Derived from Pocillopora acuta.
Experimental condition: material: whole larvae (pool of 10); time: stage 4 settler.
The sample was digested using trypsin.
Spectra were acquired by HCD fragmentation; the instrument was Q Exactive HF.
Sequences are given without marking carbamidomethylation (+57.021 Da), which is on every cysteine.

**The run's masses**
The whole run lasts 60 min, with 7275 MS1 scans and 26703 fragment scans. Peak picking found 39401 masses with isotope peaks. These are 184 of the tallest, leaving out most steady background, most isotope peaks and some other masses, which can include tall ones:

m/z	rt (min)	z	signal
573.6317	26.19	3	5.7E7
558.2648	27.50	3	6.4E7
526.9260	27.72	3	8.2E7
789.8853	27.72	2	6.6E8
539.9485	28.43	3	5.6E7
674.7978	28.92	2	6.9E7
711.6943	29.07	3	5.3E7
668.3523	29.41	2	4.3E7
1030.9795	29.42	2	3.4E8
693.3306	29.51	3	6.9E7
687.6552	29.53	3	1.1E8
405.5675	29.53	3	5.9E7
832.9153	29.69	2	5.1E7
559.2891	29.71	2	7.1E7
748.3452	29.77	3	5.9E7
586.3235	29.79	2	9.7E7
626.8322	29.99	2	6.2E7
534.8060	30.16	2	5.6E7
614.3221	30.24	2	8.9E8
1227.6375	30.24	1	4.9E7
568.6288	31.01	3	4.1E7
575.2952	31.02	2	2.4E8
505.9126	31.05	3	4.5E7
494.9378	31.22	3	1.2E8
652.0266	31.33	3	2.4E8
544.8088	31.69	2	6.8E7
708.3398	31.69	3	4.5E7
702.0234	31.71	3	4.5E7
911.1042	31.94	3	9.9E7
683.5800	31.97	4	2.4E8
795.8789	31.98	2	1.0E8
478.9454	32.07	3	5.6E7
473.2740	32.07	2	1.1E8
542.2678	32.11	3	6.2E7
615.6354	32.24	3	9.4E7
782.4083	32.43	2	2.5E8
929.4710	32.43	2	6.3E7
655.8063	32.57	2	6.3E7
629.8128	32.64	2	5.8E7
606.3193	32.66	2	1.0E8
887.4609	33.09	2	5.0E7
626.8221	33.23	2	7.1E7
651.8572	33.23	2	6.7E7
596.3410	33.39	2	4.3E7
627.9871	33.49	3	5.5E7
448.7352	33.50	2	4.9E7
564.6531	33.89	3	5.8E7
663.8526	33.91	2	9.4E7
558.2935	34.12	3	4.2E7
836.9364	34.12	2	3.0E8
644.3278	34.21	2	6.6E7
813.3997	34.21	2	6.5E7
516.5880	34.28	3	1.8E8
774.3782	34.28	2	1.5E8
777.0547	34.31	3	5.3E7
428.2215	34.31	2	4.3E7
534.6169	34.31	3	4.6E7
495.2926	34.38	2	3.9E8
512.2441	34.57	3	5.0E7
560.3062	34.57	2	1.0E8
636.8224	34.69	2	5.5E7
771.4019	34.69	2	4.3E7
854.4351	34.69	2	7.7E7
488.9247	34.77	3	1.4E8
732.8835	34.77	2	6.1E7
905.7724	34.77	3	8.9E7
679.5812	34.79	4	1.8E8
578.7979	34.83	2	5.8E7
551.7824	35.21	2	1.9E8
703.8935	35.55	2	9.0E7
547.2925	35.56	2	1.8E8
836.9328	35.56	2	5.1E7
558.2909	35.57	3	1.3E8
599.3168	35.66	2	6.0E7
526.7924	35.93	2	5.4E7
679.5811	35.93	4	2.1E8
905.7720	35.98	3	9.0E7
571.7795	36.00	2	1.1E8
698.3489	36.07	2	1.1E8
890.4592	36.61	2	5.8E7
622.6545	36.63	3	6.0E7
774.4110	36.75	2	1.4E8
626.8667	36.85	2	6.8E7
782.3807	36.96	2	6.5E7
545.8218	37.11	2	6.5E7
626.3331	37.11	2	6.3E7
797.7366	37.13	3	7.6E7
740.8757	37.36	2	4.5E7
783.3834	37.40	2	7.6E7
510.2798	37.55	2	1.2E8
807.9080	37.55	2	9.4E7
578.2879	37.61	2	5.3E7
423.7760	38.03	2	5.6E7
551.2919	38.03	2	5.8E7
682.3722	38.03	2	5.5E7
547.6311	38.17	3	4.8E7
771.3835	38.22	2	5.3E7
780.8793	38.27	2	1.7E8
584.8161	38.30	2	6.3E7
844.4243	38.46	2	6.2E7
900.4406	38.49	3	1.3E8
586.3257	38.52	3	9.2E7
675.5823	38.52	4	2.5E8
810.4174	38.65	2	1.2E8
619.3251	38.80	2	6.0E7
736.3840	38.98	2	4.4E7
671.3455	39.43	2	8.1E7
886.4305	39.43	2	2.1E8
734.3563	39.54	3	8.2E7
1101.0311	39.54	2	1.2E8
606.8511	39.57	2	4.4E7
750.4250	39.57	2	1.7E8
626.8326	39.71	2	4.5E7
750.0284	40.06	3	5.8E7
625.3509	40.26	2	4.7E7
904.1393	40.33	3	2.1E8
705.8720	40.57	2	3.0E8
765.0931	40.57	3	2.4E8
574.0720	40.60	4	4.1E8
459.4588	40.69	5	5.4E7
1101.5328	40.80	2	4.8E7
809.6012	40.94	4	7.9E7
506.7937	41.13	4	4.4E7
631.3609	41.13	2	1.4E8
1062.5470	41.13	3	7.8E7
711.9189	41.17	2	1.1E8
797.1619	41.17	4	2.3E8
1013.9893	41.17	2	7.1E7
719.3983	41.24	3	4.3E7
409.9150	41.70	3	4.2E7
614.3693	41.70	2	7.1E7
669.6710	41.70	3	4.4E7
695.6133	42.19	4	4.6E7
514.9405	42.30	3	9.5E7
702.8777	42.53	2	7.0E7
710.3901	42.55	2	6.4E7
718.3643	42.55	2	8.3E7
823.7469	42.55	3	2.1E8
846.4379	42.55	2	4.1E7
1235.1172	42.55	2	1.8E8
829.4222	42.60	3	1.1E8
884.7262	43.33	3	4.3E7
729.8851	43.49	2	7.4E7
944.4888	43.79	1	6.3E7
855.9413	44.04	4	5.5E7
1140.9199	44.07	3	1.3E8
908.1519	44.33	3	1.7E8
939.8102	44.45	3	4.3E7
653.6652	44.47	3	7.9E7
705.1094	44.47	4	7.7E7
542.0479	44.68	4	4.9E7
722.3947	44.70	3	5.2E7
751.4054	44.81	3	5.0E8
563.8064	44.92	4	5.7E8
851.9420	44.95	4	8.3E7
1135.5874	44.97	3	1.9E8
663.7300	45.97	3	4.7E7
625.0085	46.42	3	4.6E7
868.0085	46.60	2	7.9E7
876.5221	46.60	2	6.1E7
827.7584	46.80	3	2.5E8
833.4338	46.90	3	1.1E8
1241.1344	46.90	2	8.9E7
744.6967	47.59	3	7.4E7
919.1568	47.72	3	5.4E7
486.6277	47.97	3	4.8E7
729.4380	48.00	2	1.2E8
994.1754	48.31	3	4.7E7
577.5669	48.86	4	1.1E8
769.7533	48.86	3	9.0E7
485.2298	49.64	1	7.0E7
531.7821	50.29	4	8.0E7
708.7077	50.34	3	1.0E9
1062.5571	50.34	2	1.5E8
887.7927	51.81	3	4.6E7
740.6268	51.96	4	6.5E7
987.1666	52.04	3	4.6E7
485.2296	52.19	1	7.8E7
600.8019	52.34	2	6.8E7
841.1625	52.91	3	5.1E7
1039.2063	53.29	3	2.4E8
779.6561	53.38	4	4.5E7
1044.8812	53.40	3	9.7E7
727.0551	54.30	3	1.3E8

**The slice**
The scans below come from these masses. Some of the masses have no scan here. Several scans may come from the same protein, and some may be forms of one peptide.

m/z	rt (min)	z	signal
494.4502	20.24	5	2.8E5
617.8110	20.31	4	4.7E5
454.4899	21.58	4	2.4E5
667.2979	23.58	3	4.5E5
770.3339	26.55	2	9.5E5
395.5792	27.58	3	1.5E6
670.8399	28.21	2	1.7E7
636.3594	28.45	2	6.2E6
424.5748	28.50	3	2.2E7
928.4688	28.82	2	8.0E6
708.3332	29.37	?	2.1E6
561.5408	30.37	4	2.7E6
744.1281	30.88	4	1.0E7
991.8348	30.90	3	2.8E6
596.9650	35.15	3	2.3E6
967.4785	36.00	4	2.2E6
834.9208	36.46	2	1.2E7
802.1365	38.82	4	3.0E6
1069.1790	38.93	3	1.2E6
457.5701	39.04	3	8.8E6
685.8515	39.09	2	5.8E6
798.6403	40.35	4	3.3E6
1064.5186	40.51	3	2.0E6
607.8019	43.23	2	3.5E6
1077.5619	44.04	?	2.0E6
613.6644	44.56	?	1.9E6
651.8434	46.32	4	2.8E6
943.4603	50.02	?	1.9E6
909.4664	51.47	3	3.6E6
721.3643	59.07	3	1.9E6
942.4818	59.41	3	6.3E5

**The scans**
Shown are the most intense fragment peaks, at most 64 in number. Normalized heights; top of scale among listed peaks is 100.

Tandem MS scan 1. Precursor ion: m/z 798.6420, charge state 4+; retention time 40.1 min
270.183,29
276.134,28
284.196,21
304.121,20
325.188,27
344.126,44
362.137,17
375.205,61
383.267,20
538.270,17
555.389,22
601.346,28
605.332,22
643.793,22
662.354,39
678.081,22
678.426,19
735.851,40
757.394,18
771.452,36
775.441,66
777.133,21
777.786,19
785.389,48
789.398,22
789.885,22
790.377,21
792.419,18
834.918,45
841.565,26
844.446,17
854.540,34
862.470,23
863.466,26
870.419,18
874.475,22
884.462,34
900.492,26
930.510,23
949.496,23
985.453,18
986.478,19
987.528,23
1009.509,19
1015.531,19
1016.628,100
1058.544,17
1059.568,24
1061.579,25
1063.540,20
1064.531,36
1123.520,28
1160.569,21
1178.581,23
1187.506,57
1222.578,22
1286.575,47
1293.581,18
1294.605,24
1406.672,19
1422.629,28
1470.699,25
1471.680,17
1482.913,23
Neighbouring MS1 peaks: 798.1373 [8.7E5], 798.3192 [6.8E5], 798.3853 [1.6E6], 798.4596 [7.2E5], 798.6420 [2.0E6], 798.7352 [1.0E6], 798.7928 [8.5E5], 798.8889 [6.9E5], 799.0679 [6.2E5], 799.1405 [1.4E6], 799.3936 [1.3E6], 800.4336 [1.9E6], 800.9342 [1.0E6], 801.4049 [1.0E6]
Peaks accounted for: b7 775.441, y3 375.205, y10 1187.506, y14++ 785.389, y11 1286.575, y15++ 834.918, y13++ 735.851, b6 662.354, b10 1064.531, y16++ 884.462, internal VVA 270.183, b13 1422.629, b8 iso1 863.466, y13 1470.699, b8 862.470, b9 949.496, b11 1178.581, b5 605.332, y11-CH4SO 1222.578, y11++ 643.793, b22++ 1160.569, internal VAI 284.196, internal VVAI 383.267, b12 1293.581, y8 985.453, y7 870.419, b8-H2O 844.446, y4 538.270
Peptide candidates:
1. KLDTFGLSSDNDEVVVAIVSDDGM[Oxidation]KYPMK as its M+2 isotope [0.99]

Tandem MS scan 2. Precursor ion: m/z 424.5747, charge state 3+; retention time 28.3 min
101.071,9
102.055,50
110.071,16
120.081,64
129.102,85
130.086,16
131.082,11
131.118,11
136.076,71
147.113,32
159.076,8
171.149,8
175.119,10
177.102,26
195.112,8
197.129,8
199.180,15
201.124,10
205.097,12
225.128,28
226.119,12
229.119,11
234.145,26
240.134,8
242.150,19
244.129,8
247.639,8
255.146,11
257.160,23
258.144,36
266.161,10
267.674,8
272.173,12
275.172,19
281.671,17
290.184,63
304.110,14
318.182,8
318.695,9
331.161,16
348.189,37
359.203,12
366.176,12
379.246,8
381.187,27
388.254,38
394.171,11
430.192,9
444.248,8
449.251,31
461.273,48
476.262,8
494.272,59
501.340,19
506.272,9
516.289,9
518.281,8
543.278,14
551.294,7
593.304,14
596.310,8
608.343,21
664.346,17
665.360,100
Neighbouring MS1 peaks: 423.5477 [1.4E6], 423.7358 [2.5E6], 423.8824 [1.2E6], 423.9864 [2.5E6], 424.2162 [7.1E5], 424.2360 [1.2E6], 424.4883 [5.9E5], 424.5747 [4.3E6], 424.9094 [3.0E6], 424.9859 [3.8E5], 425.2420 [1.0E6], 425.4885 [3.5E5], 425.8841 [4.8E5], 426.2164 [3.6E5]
Peaks accounted for: y6 665.360, y1-H2O 129.102, imm. F 120.081, b4 494.272, y4 461.273, y3 348.189, y1 147.113, b3 381.187, y2 234.145, y5 608.343, y3-NH3 331.161, y1-NH3 130.086, imm. H 110.071, internal HDL 366.176, b2 266.161, y4-NH3 444.248, internal IGF 318.182, b4-H2O 476.262, b4++ 247.639
Peptide candidates:
1. KHDLIGFLNSK [0.99]

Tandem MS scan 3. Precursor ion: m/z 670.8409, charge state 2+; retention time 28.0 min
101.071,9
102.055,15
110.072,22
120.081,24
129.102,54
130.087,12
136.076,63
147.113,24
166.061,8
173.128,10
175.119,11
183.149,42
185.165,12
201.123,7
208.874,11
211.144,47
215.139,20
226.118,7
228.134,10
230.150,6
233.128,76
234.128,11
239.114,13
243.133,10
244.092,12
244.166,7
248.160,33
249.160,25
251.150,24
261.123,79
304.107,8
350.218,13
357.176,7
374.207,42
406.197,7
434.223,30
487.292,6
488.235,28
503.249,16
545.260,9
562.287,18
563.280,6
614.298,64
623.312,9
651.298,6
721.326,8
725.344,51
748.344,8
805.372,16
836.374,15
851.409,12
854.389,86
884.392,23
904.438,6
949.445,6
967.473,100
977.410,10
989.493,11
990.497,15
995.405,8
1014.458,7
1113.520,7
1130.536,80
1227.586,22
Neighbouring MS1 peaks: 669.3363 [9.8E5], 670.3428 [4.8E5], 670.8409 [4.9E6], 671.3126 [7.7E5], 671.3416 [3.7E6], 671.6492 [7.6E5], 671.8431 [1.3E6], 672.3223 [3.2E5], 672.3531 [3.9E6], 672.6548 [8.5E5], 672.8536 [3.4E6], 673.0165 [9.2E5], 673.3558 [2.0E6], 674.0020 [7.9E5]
Peaks accounted for: y8 967.473, y7 854.389, y9 1130.536, internal PY 261.123, internal PY-CO 233.128, y10++ 614.298, imm. Y 136.076, y1-H2O 129.102, y6 725.344, b2 211.144, b3 374.207, a2 183.149, y2 248.160, y4 434.223, y1 147.113, y10 1227.586, internal IE-CO 215.139, y5 562.287, internal PYIE 503.249, imm. E 102.055, y7-H2O 836.374, y1-NH3 130.087, internal IE 243.133, y5-NH3 545.260, imm. Q 101.071, internal YIE 406.197, b4 487.292, y2-H2O 230.150
Peptide candidates:
1. LPYIEYQGETK [0.99]

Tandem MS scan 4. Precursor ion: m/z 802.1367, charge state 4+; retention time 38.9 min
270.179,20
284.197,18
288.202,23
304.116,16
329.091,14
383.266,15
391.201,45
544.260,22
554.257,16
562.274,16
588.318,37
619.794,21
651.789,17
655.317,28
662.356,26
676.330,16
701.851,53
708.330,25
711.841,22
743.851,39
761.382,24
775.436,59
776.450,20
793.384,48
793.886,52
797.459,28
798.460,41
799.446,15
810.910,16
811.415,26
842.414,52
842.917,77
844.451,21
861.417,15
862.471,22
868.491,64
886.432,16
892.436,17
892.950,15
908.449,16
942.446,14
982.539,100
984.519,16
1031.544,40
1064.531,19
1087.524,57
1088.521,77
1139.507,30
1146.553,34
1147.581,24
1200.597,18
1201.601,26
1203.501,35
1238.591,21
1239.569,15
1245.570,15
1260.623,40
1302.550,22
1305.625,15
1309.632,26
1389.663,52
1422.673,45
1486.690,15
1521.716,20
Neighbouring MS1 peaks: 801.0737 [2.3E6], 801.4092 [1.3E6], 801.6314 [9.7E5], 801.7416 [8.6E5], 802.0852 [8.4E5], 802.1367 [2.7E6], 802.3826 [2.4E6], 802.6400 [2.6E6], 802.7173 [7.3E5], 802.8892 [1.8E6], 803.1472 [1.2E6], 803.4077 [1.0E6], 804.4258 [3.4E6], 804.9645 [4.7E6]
Peaks accounted for: y15++ 842.917, b7 775.436, y14++ iso1 793.886, y14++ 793.384, y3 391.201, y13++ 743.851, y10 1203.501, y10-CH4SO 1139.507, b6 662.356, y12++ 708.330, y14-CH4SO++ 761.382, b8 862.471, y11 1302.550, y11-CH4SO++ 619.794, b8-H2O 844.451, b14 1521.716, internal VVA 270.179, b10 1064.531, internal VAI 284.197, y11++ 651.789, y16++ 892.436, y7 886.432, y4 554.257, y15+++ 562.274, y12-CH4SO++ 676.330, internal VVAI 383.266, y13 1486.690
Peptide candidates:
1. KLDTFGLSSDNDEVVVAIVSDDGM[Oxidation]KYPM[Oxidation]K [0.99]

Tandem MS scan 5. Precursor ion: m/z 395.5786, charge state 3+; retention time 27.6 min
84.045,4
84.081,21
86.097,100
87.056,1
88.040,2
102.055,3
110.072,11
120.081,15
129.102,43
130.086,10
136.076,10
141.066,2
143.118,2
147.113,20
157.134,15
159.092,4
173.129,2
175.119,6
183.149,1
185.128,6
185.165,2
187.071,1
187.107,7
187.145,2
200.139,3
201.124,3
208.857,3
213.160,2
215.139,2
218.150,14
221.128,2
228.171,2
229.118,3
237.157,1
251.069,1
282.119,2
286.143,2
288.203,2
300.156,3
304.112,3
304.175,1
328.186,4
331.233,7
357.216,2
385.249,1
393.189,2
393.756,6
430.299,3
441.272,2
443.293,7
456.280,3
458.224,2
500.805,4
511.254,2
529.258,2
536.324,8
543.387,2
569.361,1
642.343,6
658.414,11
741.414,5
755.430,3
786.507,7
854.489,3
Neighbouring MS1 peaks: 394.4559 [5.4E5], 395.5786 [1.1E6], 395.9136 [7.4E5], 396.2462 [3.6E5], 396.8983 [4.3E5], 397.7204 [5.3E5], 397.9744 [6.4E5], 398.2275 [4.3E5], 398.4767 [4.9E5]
Peaks accounted for: imm. L/I 86.097, y1-H2O 129.102, imm. K-NH3 84.081, y1 147.113, a2 157.134, y2 218.150, y6 658.414, y1-NH3 130.086, y10++ 536.324, y3 331.233, y8++ 443.293, y7 786.507, y7++ 393.756, b2 185.128, b6 642.343, y9++ 500.805, internal DIV 328.186, y4 430.299, b3 300.156, internal VKDI 456.280, y2-H2O 200.139, y2-NH3 201.124, b7 755.430, b8 854.489, internal DI 229.118, y5 543.387, internal DVKD 458.224, internal IV-CO 185.165, internal IV 213.160, internal VK 228.171, internal DIVI 441.272, internal KDI 357.216, imm. D 88.040, internal AD 187.071, y7-NH3++ 385.249
Peptide candidates:
1. LADVKDIVIAK [0.99]

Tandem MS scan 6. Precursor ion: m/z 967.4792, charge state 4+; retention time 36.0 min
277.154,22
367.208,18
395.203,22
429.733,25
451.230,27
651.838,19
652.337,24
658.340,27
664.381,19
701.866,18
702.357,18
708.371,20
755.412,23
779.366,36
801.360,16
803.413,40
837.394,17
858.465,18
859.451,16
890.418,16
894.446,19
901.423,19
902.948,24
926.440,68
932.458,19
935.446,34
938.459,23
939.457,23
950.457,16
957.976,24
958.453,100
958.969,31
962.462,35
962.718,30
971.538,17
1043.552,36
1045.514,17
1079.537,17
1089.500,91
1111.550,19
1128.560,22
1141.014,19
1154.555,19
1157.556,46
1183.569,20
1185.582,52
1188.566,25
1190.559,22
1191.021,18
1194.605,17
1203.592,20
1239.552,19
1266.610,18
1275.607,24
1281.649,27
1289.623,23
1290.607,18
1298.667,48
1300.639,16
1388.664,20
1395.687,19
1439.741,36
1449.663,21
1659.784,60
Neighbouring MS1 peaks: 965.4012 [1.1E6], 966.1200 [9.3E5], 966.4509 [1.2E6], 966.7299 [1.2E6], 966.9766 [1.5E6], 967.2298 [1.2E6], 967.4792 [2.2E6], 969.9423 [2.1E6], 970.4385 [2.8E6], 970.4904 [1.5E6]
Peaks accounted for: y8 1089.500, y7 926.440, y13 1659.784, b13-H2O 1298.667, y29+++ 1157.556, y6 779.366, p-H2O++++ 962.462, p-NH3++++ 962.718, y3 451.230, y9 1188.566, b9++ 429.733, y10 1289.623, b4 395.203, y11 1449.663, b25++ 1388.664, y14++ 894.446, b7 664.381, b9 858.465, a4 367.208, y20-NH3++ 1266.610, b10 971.538
Peptide candidates:
1. ASVHGLVGHLTEDNEDQFKKPLCTVYFNVDFER as its M+2 isotope [0.65]
2. ASVHGLVGHLTEDN[Deamidated]EDQFKKPLCTVYFNVDFER as its M+1 isotope [0.20]
The extra dalton could be deamidation or an isotope peak.

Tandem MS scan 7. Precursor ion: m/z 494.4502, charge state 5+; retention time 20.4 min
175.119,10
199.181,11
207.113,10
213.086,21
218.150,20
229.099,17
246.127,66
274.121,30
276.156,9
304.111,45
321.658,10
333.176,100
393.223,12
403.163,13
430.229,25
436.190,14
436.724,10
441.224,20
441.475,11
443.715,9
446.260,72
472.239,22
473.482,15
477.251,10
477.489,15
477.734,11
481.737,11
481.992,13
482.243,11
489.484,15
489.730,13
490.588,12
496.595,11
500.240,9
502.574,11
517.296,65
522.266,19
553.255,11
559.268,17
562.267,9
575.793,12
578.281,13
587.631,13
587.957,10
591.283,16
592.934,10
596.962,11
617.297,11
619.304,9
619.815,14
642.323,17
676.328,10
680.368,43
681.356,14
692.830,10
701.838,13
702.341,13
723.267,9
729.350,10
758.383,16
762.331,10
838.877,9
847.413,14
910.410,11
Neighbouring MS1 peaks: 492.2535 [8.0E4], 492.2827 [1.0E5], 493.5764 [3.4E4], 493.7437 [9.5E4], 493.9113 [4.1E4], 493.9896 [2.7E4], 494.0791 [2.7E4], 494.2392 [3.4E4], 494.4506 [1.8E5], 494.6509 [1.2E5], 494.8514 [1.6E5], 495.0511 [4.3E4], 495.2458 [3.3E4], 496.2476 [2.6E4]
Peaks accounted for: y3 333.176, y4 446.260, a2 246.127, y5 517.296, y6 680.368, b2 274.121, b14+++ 559.268, b3 403.163, b15+++ 596.962, b8 910.410, y2 276.156
Peptide candidates:
1. CLEAHEIGKHNKEEIYAIGEK [0.90]

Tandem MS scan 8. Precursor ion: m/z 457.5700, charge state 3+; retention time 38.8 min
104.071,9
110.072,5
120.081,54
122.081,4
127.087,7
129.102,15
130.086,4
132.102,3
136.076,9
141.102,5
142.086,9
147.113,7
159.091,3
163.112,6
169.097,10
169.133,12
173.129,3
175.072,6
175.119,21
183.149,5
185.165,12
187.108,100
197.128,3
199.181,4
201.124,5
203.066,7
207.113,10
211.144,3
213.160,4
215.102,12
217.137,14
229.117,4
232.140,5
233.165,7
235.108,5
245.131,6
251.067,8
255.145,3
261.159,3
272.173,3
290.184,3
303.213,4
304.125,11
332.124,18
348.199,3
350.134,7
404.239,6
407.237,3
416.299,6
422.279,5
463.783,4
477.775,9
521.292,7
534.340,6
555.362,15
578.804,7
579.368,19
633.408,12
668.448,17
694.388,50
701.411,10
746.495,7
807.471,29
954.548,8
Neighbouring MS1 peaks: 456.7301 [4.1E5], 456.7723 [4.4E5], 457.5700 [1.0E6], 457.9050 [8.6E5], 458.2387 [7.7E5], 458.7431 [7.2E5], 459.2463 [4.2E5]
Peaks accounted for: a2 187.108, imm. F 120.081, y5 694.388, y6 807.471, y1 175.119, y4 579.368, internal DSF-H2O 332.124, b2 215.102, internal SF-CO 207.113, y7++ 477.775, imm. Y 136.076, y7 954.548, internal DSF 350.134, internal DS 203.066, y9++ 578.804, y8++ 521.292, internal FI-CO 233.165, y6++ 404.239, internal DS-CO 175.072, y3 416.299, internal SF 235.108, internal ID-CO 201.124, y2 303.213, internal ID 229.117, y4++ 290.184, internal FI 261.159
Peptide candidates:
1. DVDSFIDYLKR [0.99]

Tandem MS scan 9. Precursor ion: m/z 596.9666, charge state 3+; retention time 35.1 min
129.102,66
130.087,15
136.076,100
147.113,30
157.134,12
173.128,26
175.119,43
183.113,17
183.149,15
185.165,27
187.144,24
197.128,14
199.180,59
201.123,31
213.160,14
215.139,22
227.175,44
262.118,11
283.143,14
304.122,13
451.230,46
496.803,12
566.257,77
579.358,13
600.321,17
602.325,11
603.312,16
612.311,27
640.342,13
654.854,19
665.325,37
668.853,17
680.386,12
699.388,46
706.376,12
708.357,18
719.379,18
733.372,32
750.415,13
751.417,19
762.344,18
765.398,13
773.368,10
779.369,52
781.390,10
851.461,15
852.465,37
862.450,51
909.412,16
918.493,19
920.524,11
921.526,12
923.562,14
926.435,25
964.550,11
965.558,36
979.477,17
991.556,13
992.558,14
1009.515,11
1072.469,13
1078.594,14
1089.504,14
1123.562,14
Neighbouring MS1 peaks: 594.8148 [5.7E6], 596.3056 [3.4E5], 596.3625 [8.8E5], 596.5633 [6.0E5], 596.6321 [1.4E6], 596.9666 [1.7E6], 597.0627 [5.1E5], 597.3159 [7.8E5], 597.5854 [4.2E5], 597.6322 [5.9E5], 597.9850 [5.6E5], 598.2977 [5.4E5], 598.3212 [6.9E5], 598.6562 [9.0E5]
Peaks accounted for: imm. Y 136.076, y4 566.257, y6 779.369, b7 862.450, y3 451.230, b6 699.388, y1 175.119, y5 665.325, y7 926.435, y6-NH3 762.344, b5 600.321, y7-NH3 909.412, y8 1089.504, b9 1123.562, y8-NH3 1072.469, b8 1009.515
Peptide candidates:
1. KPLCTVYFNVDFER as its M+1 isotope [0.99]

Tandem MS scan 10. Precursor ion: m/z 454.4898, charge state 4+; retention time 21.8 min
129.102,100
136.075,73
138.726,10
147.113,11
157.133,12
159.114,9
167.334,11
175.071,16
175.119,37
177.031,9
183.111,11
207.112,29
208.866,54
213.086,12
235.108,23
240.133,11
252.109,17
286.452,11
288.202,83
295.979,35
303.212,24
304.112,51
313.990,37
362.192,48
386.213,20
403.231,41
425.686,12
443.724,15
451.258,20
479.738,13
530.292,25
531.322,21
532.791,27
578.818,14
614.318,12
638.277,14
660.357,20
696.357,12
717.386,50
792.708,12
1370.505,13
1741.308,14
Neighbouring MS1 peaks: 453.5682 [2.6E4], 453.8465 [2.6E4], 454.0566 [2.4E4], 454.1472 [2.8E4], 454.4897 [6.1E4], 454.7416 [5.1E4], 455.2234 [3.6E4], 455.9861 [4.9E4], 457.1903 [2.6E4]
Peaks accounted for: y2 288.202, imm. Y 136.075, y6 717.386, b3-H2O 362.192, y3 403.231, y1 175.119, internal YA-CO 207.112, y9++ 532.791, internal YA 235.108, y4 531.322, y8++ 451.258, y5 660.357, b2 252.109
Peptide candidates:
1. HNKEEIYAIGEKDLR [0.99]

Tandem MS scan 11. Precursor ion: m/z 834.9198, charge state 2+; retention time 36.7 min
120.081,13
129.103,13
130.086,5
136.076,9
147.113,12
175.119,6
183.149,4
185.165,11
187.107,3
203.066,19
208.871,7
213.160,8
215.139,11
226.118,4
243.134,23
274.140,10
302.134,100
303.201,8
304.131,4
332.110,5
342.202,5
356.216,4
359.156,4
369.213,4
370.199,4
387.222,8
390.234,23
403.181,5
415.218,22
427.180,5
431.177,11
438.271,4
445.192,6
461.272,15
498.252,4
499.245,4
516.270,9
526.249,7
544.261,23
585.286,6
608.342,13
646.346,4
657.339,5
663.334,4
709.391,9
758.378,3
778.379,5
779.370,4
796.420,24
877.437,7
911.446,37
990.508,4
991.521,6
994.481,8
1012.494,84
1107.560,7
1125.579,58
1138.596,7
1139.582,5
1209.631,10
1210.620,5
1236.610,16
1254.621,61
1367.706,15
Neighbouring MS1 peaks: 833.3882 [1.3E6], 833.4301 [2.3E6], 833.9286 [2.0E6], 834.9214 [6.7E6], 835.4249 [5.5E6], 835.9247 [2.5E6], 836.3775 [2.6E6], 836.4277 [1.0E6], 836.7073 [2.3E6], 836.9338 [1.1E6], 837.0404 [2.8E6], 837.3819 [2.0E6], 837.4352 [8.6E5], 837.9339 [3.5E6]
Peaks accounted for: b3 302.134, y10 1012.494, y12 1254.621, y11 1125.579, y9 911.446, y8 796.420, b5 544.261, y4 390.234, internal IE 243.134, b4 415.218, b2 203.066, y12-H2O 1236.610, y5 461.272, y13 1367.706, y6 608.342, imm. F 120.081, y1-H2O 129.103, y1 147.113, internal VI-CO 185.165, internal LT 215.139, a3 274.140, a5 516.270, y7 709.391, y3 303.201, a4 387.222, internal VI 213.160, y10-H2O 994.481, y11-H2O 1107.560, b5-H2O 526.249, internal VIE 342.202, y1-NH3 130.086, b6 657.339, internal IEL 356.216
Peptide candidates:
1. SDVIELTDSTFASGVK [0.99]

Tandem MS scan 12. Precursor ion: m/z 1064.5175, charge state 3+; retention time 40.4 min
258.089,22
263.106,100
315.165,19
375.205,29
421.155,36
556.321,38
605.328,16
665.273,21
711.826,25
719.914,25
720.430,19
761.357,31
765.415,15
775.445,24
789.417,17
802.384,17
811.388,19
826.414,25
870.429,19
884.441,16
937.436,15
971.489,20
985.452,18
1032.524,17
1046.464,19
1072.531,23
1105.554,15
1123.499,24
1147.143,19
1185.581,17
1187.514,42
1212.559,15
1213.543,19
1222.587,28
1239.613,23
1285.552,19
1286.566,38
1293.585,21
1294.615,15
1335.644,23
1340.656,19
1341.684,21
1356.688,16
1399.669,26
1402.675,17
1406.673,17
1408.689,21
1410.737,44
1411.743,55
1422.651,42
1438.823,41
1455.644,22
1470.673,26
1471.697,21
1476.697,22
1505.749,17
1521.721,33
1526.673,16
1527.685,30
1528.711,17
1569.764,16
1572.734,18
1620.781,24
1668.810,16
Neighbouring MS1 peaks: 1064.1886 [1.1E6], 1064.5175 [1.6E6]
Peaks accounted for: b13 1422.651, y10 1187.514, y11 1286.566, b14 1521.721, b14++ 761.357, y3 375.205, y11-CH4SO 1222.587, y13 1470.673, y12 1399.669, y15-NH3++ 826.414, b13++ 711.826, b7 775.445, b15 1620.781, b12 1293.585, y7 870.429, y8 985.452, b15-NH3++ 802.384, y16++ 884.441, b5 605.328, y15 1668.810, y14 1569.764
Peptide candidates:
1. KLDTFGLSSDNDEVVVAIVSDDGM[Oxidation]KYPMK as its M+2 isotope [0.85]

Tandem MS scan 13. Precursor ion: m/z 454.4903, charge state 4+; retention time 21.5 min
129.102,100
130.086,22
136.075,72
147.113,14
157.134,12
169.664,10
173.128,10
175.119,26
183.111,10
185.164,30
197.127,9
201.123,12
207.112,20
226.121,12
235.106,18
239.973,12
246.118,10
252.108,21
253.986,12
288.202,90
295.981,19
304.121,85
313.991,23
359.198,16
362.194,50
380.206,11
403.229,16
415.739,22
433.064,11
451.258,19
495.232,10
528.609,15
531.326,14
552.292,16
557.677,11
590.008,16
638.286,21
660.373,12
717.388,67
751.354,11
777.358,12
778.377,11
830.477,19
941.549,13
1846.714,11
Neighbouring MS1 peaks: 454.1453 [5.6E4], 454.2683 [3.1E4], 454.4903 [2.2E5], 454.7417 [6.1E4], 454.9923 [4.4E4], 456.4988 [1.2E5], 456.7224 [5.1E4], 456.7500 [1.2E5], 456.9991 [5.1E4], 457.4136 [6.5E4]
Same precursor as scan 10 and at about the same time. Recurring here: that scan's b2, y1, y2, y3, y4, y6 and y8++.
Peaks accounted for: y2 288.202, imm. Y 136.075, y6 717.388, b3-H2O 362.194, y1 175.119, y7++ 415.739, b2 252.108, b5 638.286, internal YA-CO 207.112, y8++ 451.258, y7 830.477, internal YA 235.106, y3 403.229, y6++ 359.198, y4 531.326, y5 660.373, b3 380.206, b4-H2O++ 246.118
Peptide candidates:
1. HNKEEIYAIGEKDLR [0.99]

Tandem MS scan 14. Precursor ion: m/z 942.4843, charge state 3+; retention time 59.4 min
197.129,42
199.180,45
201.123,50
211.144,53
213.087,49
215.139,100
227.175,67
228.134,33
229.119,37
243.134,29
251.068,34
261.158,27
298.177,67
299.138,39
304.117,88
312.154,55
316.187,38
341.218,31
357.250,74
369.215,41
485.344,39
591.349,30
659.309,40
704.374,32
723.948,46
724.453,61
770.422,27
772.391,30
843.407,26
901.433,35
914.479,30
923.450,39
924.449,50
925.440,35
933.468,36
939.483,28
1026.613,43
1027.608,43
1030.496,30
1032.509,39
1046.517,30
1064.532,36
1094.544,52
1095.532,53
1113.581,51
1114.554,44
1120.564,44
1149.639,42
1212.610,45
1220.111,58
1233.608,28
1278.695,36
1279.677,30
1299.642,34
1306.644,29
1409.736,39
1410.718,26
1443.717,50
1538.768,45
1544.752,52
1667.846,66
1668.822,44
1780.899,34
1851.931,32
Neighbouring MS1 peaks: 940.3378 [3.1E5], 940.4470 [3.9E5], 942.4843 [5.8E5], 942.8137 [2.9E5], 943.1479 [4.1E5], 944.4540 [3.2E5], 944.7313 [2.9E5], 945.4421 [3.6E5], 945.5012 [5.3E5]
Peaks accounted for: b2 215.139, y3 357.250, b3-H2O 298.177, y13 1667.846, y20++ 1220.111, internal PDV 312.154, y12 1538.768, b2-H2O 197.129, b4-H2O 369.215, y4 485.344, y11 1409.736, b3 316.187, y17++ 1064.532, y10 1278.695, y14 1780.899, y15 1851.931
Peptide candidates:
1. TLTAPDVFEALEEMEFEQFIKPLK [0.99]

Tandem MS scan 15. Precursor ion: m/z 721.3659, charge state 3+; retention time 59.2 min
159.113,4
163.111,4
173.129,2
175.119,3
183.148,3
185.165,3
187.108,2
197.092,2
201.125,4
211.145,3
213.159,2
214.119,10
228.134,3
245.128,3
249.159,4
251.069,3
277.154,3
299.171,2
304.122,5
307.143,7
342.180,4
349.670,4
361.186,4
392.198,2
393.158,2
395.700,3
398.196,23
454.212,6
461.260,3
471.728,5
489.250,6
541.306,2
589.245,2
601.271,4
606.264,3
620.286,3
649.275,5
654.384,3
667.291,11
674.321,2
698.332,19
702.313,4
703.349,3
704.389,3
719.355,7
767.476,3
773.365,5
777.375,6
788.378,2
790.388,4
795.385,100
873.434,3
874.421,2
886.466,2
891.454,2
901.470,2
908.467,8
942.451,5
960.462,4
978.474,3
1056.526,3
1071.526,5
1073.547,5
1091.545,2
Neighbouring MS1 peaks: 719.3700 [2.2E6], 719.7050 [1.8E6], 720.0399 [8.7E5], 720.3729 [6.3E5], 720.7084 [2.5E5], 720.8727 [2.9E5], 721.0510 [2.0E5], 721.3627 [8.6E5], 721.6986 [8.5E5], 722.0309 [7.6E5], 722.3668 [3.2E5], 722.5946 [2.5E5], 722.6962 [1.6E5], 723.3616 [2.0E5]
Peaks accounted for: y6 795.385, y6++ 398.196, y5 698.332, b2 214.119, y7 908.467, y2 307.143, y3 454.212, internal PPFF 489.250, y8 1071.526, b10-H2O 1073.547, internal PPFFC 649.275, internal PPF 342.180, b9-H2O 960.462, b3 361.186, internal LY-CO 249.159, y5++ 349.670, internal IP-CO 183.148, internal NL 228.134, internal PF 245.128, internal IP 211.145, b9 978.474, internal LY 277.154, b7-H2O 788.378, b2-NH3 197.092, b10 1091.545, internal NLA 299.171, internal PFF 392.198
Peptide candidates:
1. VNFM[Oxidation]NLATALYIPPFFCK [0.75]

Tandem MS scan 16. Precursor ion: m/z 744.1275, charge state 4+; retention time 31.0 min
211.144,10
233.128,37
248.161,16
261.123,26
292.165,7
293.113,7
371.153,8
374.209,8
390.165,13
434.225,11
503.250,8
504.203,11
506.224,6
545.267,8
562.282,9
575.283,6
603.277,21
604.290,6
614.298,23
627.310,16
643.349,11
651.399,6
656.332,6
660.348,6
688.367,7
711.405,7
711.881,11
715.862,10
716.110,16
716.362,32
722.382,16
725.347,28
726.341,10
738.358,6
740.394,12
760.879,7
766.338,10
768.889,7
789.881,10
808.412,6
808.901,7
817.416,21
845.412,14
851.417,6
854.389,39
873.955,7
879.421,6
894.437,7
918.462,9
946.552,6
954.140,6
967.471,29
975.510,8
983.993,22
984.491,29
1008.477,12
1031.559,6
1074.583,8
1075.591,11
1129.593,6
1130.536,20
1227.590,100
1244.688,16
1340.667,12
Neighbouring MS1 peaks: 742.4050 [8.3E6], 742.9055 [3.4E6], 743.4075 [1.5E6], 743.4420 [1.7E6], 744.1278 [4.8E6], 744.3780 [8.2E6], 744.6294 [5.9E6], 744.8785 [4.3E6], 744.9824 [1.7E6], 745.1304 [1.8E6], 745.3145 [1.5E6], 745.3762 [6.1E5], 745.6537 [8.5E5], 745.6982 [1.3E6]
Against scan 3, the neutral mass is about 1632.81 Da heavier. Shared peaks include that scan's y4, y5, y6, y7, y8, y9, y10 and y10++.
Peaks accounted for: y10 1227.590, y7 854.389, internal PY-CO 233.128, b6 716.362, y17++ iso1 984.491, y8 967.471, y6 725.347, internal PY 261.123, y10++ 614.298, y17++ 983.993, b14++ 817.416, internal PYENV 603.277, y9 1130.536, y24++++ iso1 716.110, y2 248.161, internal PGTDQK 627.310, internal PYE 390.165, y11 1340.667, y4 434.225, b2 211.144, internal PYENVY 766.338, y24++++ 715.862, y5 562.282, b4 503.250, internal PGTD 371.153, b3 374.209, b14-NH3++ 808.901, b15++ 873.955, a6 688.367, internal YK 292.165, internal YE 293.113, b14-H2O++ 808.412, y24+++ 954.140, b7 879.421, y17+++ 656.332, internal YENV 506.224
Peptide candidates:
1. IPYENVYKPGTDQKLPYIEYQGETK [0.99]

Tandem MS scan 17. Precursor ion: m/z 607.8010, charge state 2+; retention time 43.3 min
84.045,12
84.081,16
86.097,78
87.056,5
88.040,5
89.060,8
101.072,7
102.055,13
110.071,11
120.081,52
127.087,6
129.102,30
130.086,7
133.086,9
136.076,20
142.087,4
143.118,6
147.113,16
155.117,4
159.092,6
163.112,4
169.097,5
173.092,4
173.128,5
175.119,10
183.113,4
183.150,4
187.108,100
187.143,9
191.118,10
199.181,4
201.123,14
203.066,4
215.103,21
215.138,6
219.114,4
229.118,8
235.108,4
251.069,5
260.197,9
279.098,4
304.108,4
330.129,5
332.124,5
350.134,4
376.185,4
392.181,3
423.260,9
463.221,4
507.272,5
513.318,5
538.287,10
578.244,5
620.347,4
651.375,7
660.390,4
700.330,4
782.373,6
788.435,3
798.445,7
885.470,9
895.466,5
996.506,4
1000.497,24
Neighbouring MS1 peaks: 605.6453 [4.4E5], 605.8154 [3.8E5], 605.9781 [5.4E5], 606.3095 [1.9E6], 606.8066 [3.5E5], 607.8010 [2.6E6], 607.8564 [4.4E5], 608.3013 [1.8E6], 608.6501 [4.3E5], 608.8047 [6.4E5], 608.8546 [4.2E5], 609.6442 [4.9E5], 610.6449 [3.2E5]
Relative to scan 8, this peptide measures about 156.10 Da lighter. Recurring here: scan 8's b2. Shifted by that mass: scan 8's y2 to 147.113 (y1 here), y3 to 260.197 (y2 here), y4 to 423.260 (y3 here), y5 to 538.287 (y4 here), y6 to 651.375 (y5 here).
Peaks accounted for: a2 187.108, imm. L/I 86.097, imm. F 120.081, y1-H2O 129.102, y8 1000.497, b2 215.103, imm. Y 136.076, imm. K-NH3 84.081, y1 147.113, internal ID-CO 201.123, y4 538.287, y3 423.260, y7 885.470, y2 260.197, internal ID 229.118, y5 651.375, y1-NH3 130.086, y6 798.445, a1 88.040, b3 330.129, internal DSF-H2O 332.124, internal DSF 350.134, internal FID 376.185, internal DSFI 463.221, internal SF 235.108, internal DS 203.066, internal DY 279.098, internal IDY 392.181
Peptide candidates:
1. DVDSFIDYLK [0.99]

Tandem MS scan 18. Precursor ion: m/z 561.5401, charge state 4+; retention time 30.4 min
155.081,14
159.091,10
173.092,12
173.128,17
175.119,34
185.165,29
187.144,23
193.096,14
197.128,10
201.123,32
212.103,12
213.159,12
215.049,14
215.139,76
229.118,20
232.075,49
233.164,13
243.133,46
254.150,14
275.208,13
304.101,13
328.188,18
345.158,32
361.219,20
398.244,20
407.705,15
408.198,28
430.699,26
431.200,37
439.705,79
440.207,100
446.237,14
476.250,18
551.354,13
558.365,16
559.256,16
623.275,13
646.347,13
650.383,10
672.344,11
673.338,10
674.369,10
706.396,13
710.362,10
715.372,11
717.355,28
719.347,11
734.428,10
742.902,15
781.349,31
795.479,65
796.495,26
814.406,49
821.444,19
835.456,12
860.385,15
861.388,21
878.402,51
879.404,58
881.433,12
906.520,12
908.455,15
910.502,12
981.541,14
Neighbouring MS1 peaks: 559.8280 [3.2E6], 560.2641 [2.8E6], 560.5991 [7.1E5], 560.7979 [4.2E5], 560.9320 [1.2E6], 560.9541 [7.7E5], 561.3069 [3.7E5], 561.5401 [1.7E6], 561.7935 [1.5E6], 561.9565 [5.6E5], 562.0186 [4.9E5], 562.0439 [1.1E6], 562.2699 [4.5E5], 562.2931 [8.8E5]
Peaks accounted for: a2 215.139, y6 795.479, b2 243.133, y12++ 717.355, y6++ 398.244, y8 981.541, y2 275.208, y4 551.354, y7 910.502
Peptide candidates:
1. LEPNKEVFTGM[Oxidation]ADPFYIKK [0.90]
Likely interfering peptide: ACLVDLEPGTM[Oxidation]DSVR [z=3] - y1 175.119, b2 232.075, b3 345.158, y3 361.219, y4 476.250, b5 559.256, y7 781.349, y8 878.402

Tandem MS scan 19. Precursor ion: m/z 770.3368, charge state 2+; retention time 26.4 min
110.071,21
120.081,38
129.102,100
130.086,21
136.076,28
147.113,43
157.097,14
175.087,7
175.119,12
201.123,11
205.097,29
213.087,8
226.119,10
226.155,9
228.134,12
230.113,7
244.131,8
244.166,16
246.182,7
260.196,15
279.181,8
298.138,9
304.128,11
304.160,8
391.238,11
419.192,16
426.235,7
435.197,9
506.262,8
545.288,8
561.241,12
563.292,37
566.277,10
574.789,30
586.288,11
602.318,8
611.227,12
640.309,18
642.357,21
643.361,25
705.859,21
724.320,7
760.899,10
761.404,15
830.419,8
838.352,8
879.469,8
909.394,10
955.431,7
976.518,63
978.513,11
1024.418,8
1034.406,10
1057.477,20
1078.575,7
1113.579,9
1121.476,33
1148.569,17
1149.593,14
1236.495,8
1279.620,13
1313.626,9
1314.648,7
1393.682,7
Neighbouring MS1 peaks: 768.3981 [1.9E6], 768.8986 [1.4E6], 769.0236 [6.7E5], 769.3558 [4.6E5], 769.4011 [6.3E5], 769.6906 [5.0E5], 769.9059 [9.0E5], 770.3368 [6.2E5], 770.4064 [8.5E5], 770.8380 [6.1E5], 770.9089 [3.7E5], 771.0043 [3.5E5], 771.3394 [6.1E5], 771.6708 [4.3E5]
Peaks accounted for: y1-H2O 129.102, y1 147.113, imm. F 120.081, y10 1121.476, b2 205.097, y1-NH3 130.086, y10-CH4SO 1057.477, b4 419.192, y5 611.227, y10++ 561.241, y8 909.394, b3 304.160, y11 1236.495, y7 838.352, y2-H2O 244.131, y9 1024.418, y6 724.320
Peptide candidates:
1. FGVDPDANLSDM[Oxidation]DK [0.99]

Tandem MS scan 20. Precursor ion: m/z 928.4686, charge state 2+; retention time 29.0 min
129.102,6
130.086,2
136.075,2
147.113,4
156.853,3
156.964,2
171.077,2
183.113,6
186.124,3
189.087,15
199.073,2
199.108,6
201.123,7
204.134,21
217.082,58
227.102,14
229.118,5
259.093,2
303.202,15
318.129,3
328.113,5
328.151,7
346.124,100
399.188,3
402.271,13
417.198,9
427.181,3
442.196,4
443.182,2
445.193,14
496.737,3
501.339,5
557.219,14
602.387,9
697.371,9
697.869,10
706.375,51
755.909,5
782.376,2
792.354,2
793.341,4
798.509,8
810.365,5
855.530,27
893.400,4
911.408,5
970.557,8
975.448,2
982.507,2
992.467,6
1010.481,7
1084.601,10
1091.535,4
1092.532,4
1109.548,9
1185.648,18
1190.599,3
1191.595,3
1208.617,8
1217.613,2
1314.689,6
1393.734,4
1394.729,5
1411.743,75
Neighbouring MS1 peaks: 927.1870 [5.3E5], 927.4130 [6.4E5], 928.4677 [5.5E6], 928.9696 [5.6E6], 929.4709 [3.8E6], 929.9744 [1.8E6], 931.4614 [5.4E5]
Peaks accounted for: b3 346.124, y14 1411.743, b2 217.082, y14++ 706.375, y9 855.530, y2 204.134, y12 1185.648, y3 303.202, a2 189.087, internal PETND 557.219, internal PE 227.102, b4 445.193, y4 402.271, y11 1084.601, y14-H2O++ iso1 697.869, a4 417.198, y14-H2O++ 697.371, y6 602.387, y8 798.509, y10 970.557, internal PET 328.151, internal VT 201.123, y13 1314.689, internal PE-CO 199.108, y1-H2O 129.102, internal VT-H2O 183.113, y14-H2O iso1 1394.729, b3-H2O 328.113, internal EV 229.118, y15++ 755.909, y5 501.339, y1 147.113, y14-H2O 1393.734, internal PETN 442.196, b4-H2O 427.181, a3 318.129, y2-H2O 186.124, b2-H2O 199.073, internal EE 259.093, y1-NH3 130.086
Peptide candidates:
1. SEEVPETNDGPVTVVVGK [0.99]

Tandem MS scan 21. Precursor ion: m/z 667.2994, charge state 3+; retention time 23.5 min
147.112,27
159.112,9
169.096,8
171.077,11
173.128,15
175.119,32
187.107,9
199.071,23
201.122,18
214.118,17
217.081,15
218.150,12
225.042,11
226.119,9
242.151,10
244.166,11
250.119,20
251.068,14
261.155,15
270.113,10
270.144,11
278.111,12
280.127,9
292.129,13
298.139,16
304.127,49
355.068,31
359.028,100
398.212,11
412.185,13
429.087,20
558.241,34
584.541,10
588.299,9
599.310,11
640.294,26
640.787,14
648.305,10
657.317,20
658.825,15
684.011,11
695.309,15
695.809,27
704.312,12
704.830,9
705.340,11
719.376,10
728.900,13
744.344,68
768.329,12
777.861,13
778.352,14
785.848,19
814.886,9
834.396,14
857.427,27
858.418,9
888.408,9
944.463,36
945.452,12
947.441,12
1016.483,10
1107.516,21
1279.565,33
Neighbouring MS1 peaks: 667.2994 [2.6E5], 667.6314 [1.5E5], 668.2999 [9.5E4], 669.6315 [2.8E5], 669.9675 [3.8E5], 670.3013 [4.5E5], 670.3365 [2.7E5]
Peaks accounted for: y7 744.344, y9 944.463, y5 558.241, y12 1279.565, y8 857.427, y1 147.112, y13-NH3++ 695.809, y12++ 640.294, b2-H2O 199.071, y10 1107.516, y6 657.317, internal NY-CO 250.119, y14++ 785.848, internal SL 201.122, internal VN 214.118, b3-H2O 298.139, internal SL-CO 173.128, b2 217.081, y3 261.155, y13-H2O++ 695.309, b7 778.352, b4-H2O 412.185, internal YQ 292.129, internal NY 278.111, y13++ 704.312, y4 398.212, y2-NH3 187.107
Peptide candidates:
1. ESVNYQGDYSLSVCHGGK [0.99]

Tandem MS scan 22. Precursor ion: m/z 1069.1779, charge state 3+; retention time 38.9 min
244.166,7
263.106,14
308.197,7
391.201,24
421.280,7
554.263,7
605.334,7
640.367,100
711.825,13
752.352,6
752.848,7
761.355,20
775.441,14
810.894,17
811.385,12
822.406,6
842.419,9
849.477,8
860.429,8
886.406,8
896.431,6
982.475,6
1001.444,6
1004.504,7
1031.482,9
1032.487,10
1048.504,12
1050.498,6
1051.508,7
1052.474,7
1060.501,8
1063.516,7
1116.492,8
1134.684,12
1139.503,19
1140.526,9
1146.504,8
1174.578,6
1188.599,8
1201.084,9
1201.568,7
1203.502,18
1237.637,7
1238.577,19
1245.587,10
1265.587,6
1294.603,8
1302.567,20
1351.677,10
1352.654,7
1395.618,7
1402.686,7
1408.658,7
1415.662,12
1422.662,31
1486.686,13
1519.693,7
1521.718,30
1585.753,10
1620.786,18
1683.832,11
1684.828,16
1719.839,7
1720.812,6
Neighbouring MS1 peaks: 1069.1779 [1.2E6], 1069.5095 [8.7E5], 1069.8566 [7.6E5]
The same neutral mass as scan 4, at another charge and at about the same time. Recurring here: that scan's b7, b14, y3, y4, y10, y11 and y13.
Peaks accounted for: b13 1422.662, b14 1521.718, y3 391.201, b14++ 761.355, y11 1302.567, y11-CH4SO 1238.577, y10-CH4SO 1139.503, y10 1203.502, b15 1620.786, b15++ 810.894, y15 1684.828, b7 775.441, b13++ 711.825, y13 1486.686, y12 1415.662, y14 1585.753, y7 886.406, y9 1116.492, b16++ 860.429, y9-CH4SO 1052.474, y4 554.263, b14-NH3++ 752.848, b16 1719.839, p-NH3+++ 1063.516, b5 605.334, y8 1001.444, b14-H2O++ 752.352
Peptide candidates:
1. KLDTFGLSSDNDEVVVAIVSDDGM[Oxidation]KYPM[Oxidation]K [0.99]

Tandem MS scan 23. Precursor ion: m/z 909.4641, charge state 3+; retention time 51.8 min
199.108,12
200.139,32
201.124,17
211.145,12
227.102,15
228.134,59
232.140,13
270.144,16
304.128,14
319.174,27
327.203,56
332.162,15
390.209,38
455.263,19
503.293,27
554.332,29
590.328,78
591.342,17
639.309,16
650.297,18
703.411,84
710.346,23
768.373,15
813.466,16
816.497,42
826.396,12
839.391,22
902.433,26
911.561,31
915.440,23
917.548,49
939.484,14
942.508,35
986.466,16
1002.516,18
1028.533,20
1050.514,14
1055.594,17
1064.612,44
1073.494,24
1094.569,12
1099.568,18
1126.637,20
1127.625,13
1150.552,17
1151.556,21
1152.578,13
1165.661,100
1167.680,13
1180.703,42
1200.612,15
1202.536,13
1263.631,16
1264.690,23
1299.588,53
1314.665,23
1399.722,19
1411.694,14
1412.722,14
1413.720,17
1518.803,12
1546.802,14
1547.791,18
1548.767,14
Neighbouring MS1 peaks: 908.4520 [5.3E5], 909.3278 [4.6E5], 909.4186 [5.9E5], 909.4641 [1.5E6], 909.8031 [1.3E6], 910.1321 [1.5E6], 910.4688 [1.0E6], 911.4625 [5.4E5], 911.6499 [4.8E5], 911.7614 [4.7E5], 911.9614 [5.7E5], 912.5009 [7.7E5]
Peaks accounted for: y11 1165.661, y7 703.411, y6 590.328, b2 228.134, b3 327.203, y9 917.548, y10 1064.612, y8 816.497, y4 390.209, a2 200.139, b5 554.332, y5 503.293, y3 319.174, b4 455.263, internal VT 201.124, y23++ 1200.612, y2 232.140
Peptide candidates:
1. NLVQVTTTDSSDNSVTFTILSLASGR [0.99]
Likely interfering peptide: LGILGM[Oxidation]GIACVGGVVNTALFNVEGGHR [z=3] - y7 768.373, y8 915.440, b10 1002.516, y9 1028.533, y10 1099.568, y12 1314.665, y13 1413.720

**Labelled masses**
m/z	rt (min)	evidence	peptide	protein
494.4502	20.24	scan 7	CLEAHEIGKHNKEEIYAIGEK	GST C-terminal domain-containing protein (A0A3M6USA9)
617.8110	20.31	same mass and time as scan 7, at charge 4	CLEAHEIGKHNKEEIYAIGEK	GST C-terminal domain-containing protein (A0A3M6USA9)
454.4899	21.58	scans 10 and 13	HNKEEIYAIGEKDLR	GST C-terminal domain-containing protein (A0A3M6USA9)
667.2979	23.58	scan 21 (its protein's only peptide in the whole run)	ESVNYQGDYSLSVCHGGK	Tyrosine-protein kinase (A0A3M6UWW8) (rests on one peptide)
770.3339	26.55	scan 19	FGVDPDANLSDM[Oxidation]DK	GST C-terminal domain-containing protein (A0A3M6USA9)
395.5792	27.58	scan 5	LADVKDIVIAK	Protein disulfide-isomerase (A0A3M6TV91)
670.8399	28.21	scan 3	LPYIEYQGETK	GST C-terminal domain-containing protein (A0A3M6USA9)
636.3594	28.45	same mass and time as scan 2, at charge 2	KHDLIGFLNSK	GST C-terminal domain-containing protein (A0A3M6USA9)
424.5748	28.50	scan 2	KHDLIGFLNSK	GST C-terminal domain-containing protein (A0A3M6USA9)
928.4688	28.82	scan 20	SEEVPETNDGPVTVVVGK	Protein disulfide-isomerase (A0A3M6TV91)
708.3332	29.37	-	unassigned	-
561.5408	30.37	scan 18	LEPNKEVFTGM[Oxidation]ADPFYIKK	Protein disulfide-isomerase (A0A3M6TV91)
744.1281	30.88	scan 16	IPYENVYKPGTDQKLPYIEYQGETK	GST C-terminal domain-containing protein (A0A3M6USA9)
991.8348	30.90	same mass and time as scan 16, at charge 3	IPYENVYKPGTDQKLPYIEYQGETK	GST C-terminal domain-containing protein (A0A3M6USA9)
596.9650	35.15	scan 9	KPLCTVYFNVDFER as its M+1 isotope	Protein disulfide-isomerase (A0A3M6TV91)
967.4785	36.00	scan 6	ASVHGLVGHLTEDNEDQFKKPLCTVYFNVDFER as its M+2 isotope (uncertain)	Protein disulfide-isomerase (A0A3M6TV91)
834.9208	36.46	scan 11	SDVIELTDSTFASGVK	Protein disulfide-isomerase (A0A3M6TV91)
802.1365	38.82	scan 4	KLDTFGLSSDNDEVVVAIVSDDGM[Oxidation]KYPM[Oxidation]K	Protein disulfide-isomerase (A0A3M6TV91)
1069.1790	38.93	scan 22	KLDTFGLSSDNDEVVVAIVSDDGM[Oxidation]KYPM[Oxidation]K	Protein disulfide-isomerase (A0A3M6TV91)
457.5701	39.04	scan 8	DVDSFIDYLKR	Protein disulfide-isomerase (A0A3M6TV91)
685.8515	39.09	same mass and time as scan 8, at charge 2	DVDSFIDYLKR	Protein disulfide-isomerase (A0A3M6TV91)
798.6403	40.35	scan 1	KLDTFGLSSDNDEVVVAIVSDDGM[Oxidation]KYPMK as its M+2 isotope	Protein disulfide-isomerase (A0A3M6TV91)
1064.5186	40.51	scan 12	KLDTFGLSSDNDEVVVAIVSDDGM[Oxidation]KYPMK as its M+2 isotope	Protein disulfide-isomerase (A0A3M6TV91)
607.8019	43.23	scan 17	DVDSFIDYLK	Protein disulfide-isomerase (A0A3M6TV91)
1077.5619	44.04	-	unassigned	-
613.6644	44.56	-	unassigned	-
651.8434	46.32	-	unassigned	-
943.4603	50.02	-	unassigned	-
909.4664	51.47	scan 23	NLVQVTTTDSSDNSVTFTILSLASGR	Nucleoplasmin core domain-containing protein (A0A3M6UVH4)
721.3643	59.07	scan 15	VNFM[Oxidation]NLATALYIPPFFCK (uncertain)	-
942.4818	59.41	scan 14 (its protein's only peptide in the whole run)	TLTAPDVFEALEEMEFEQFIKPLK	DNA polymerase epsilon subunit 3 (A0AAU9XB90) (rests on one peptide)

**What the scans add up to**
- Scans 1, 4, 5, 6, 8, 9, 11, 12, 17, 18, 20 and 22: 9 peptides of Protein disulfide-isomerase (pdam_00000763, A0A3M6TV91, Pocillopora damicornis). These scans cover residues 18-33, 208-226, 230-262, 299-327, 353-370, 409-419 and 458-468 of its 493 residues.
- Scans 2, 3, 7, 10, 13, 16 and 19: 6 peptides of GST C-terminal domain-containing protein (pdam_00007188, A0A3M6USA9, Pocillopora damicornis). These scans cover residues 98-147 and 203-226 of its 411 residues.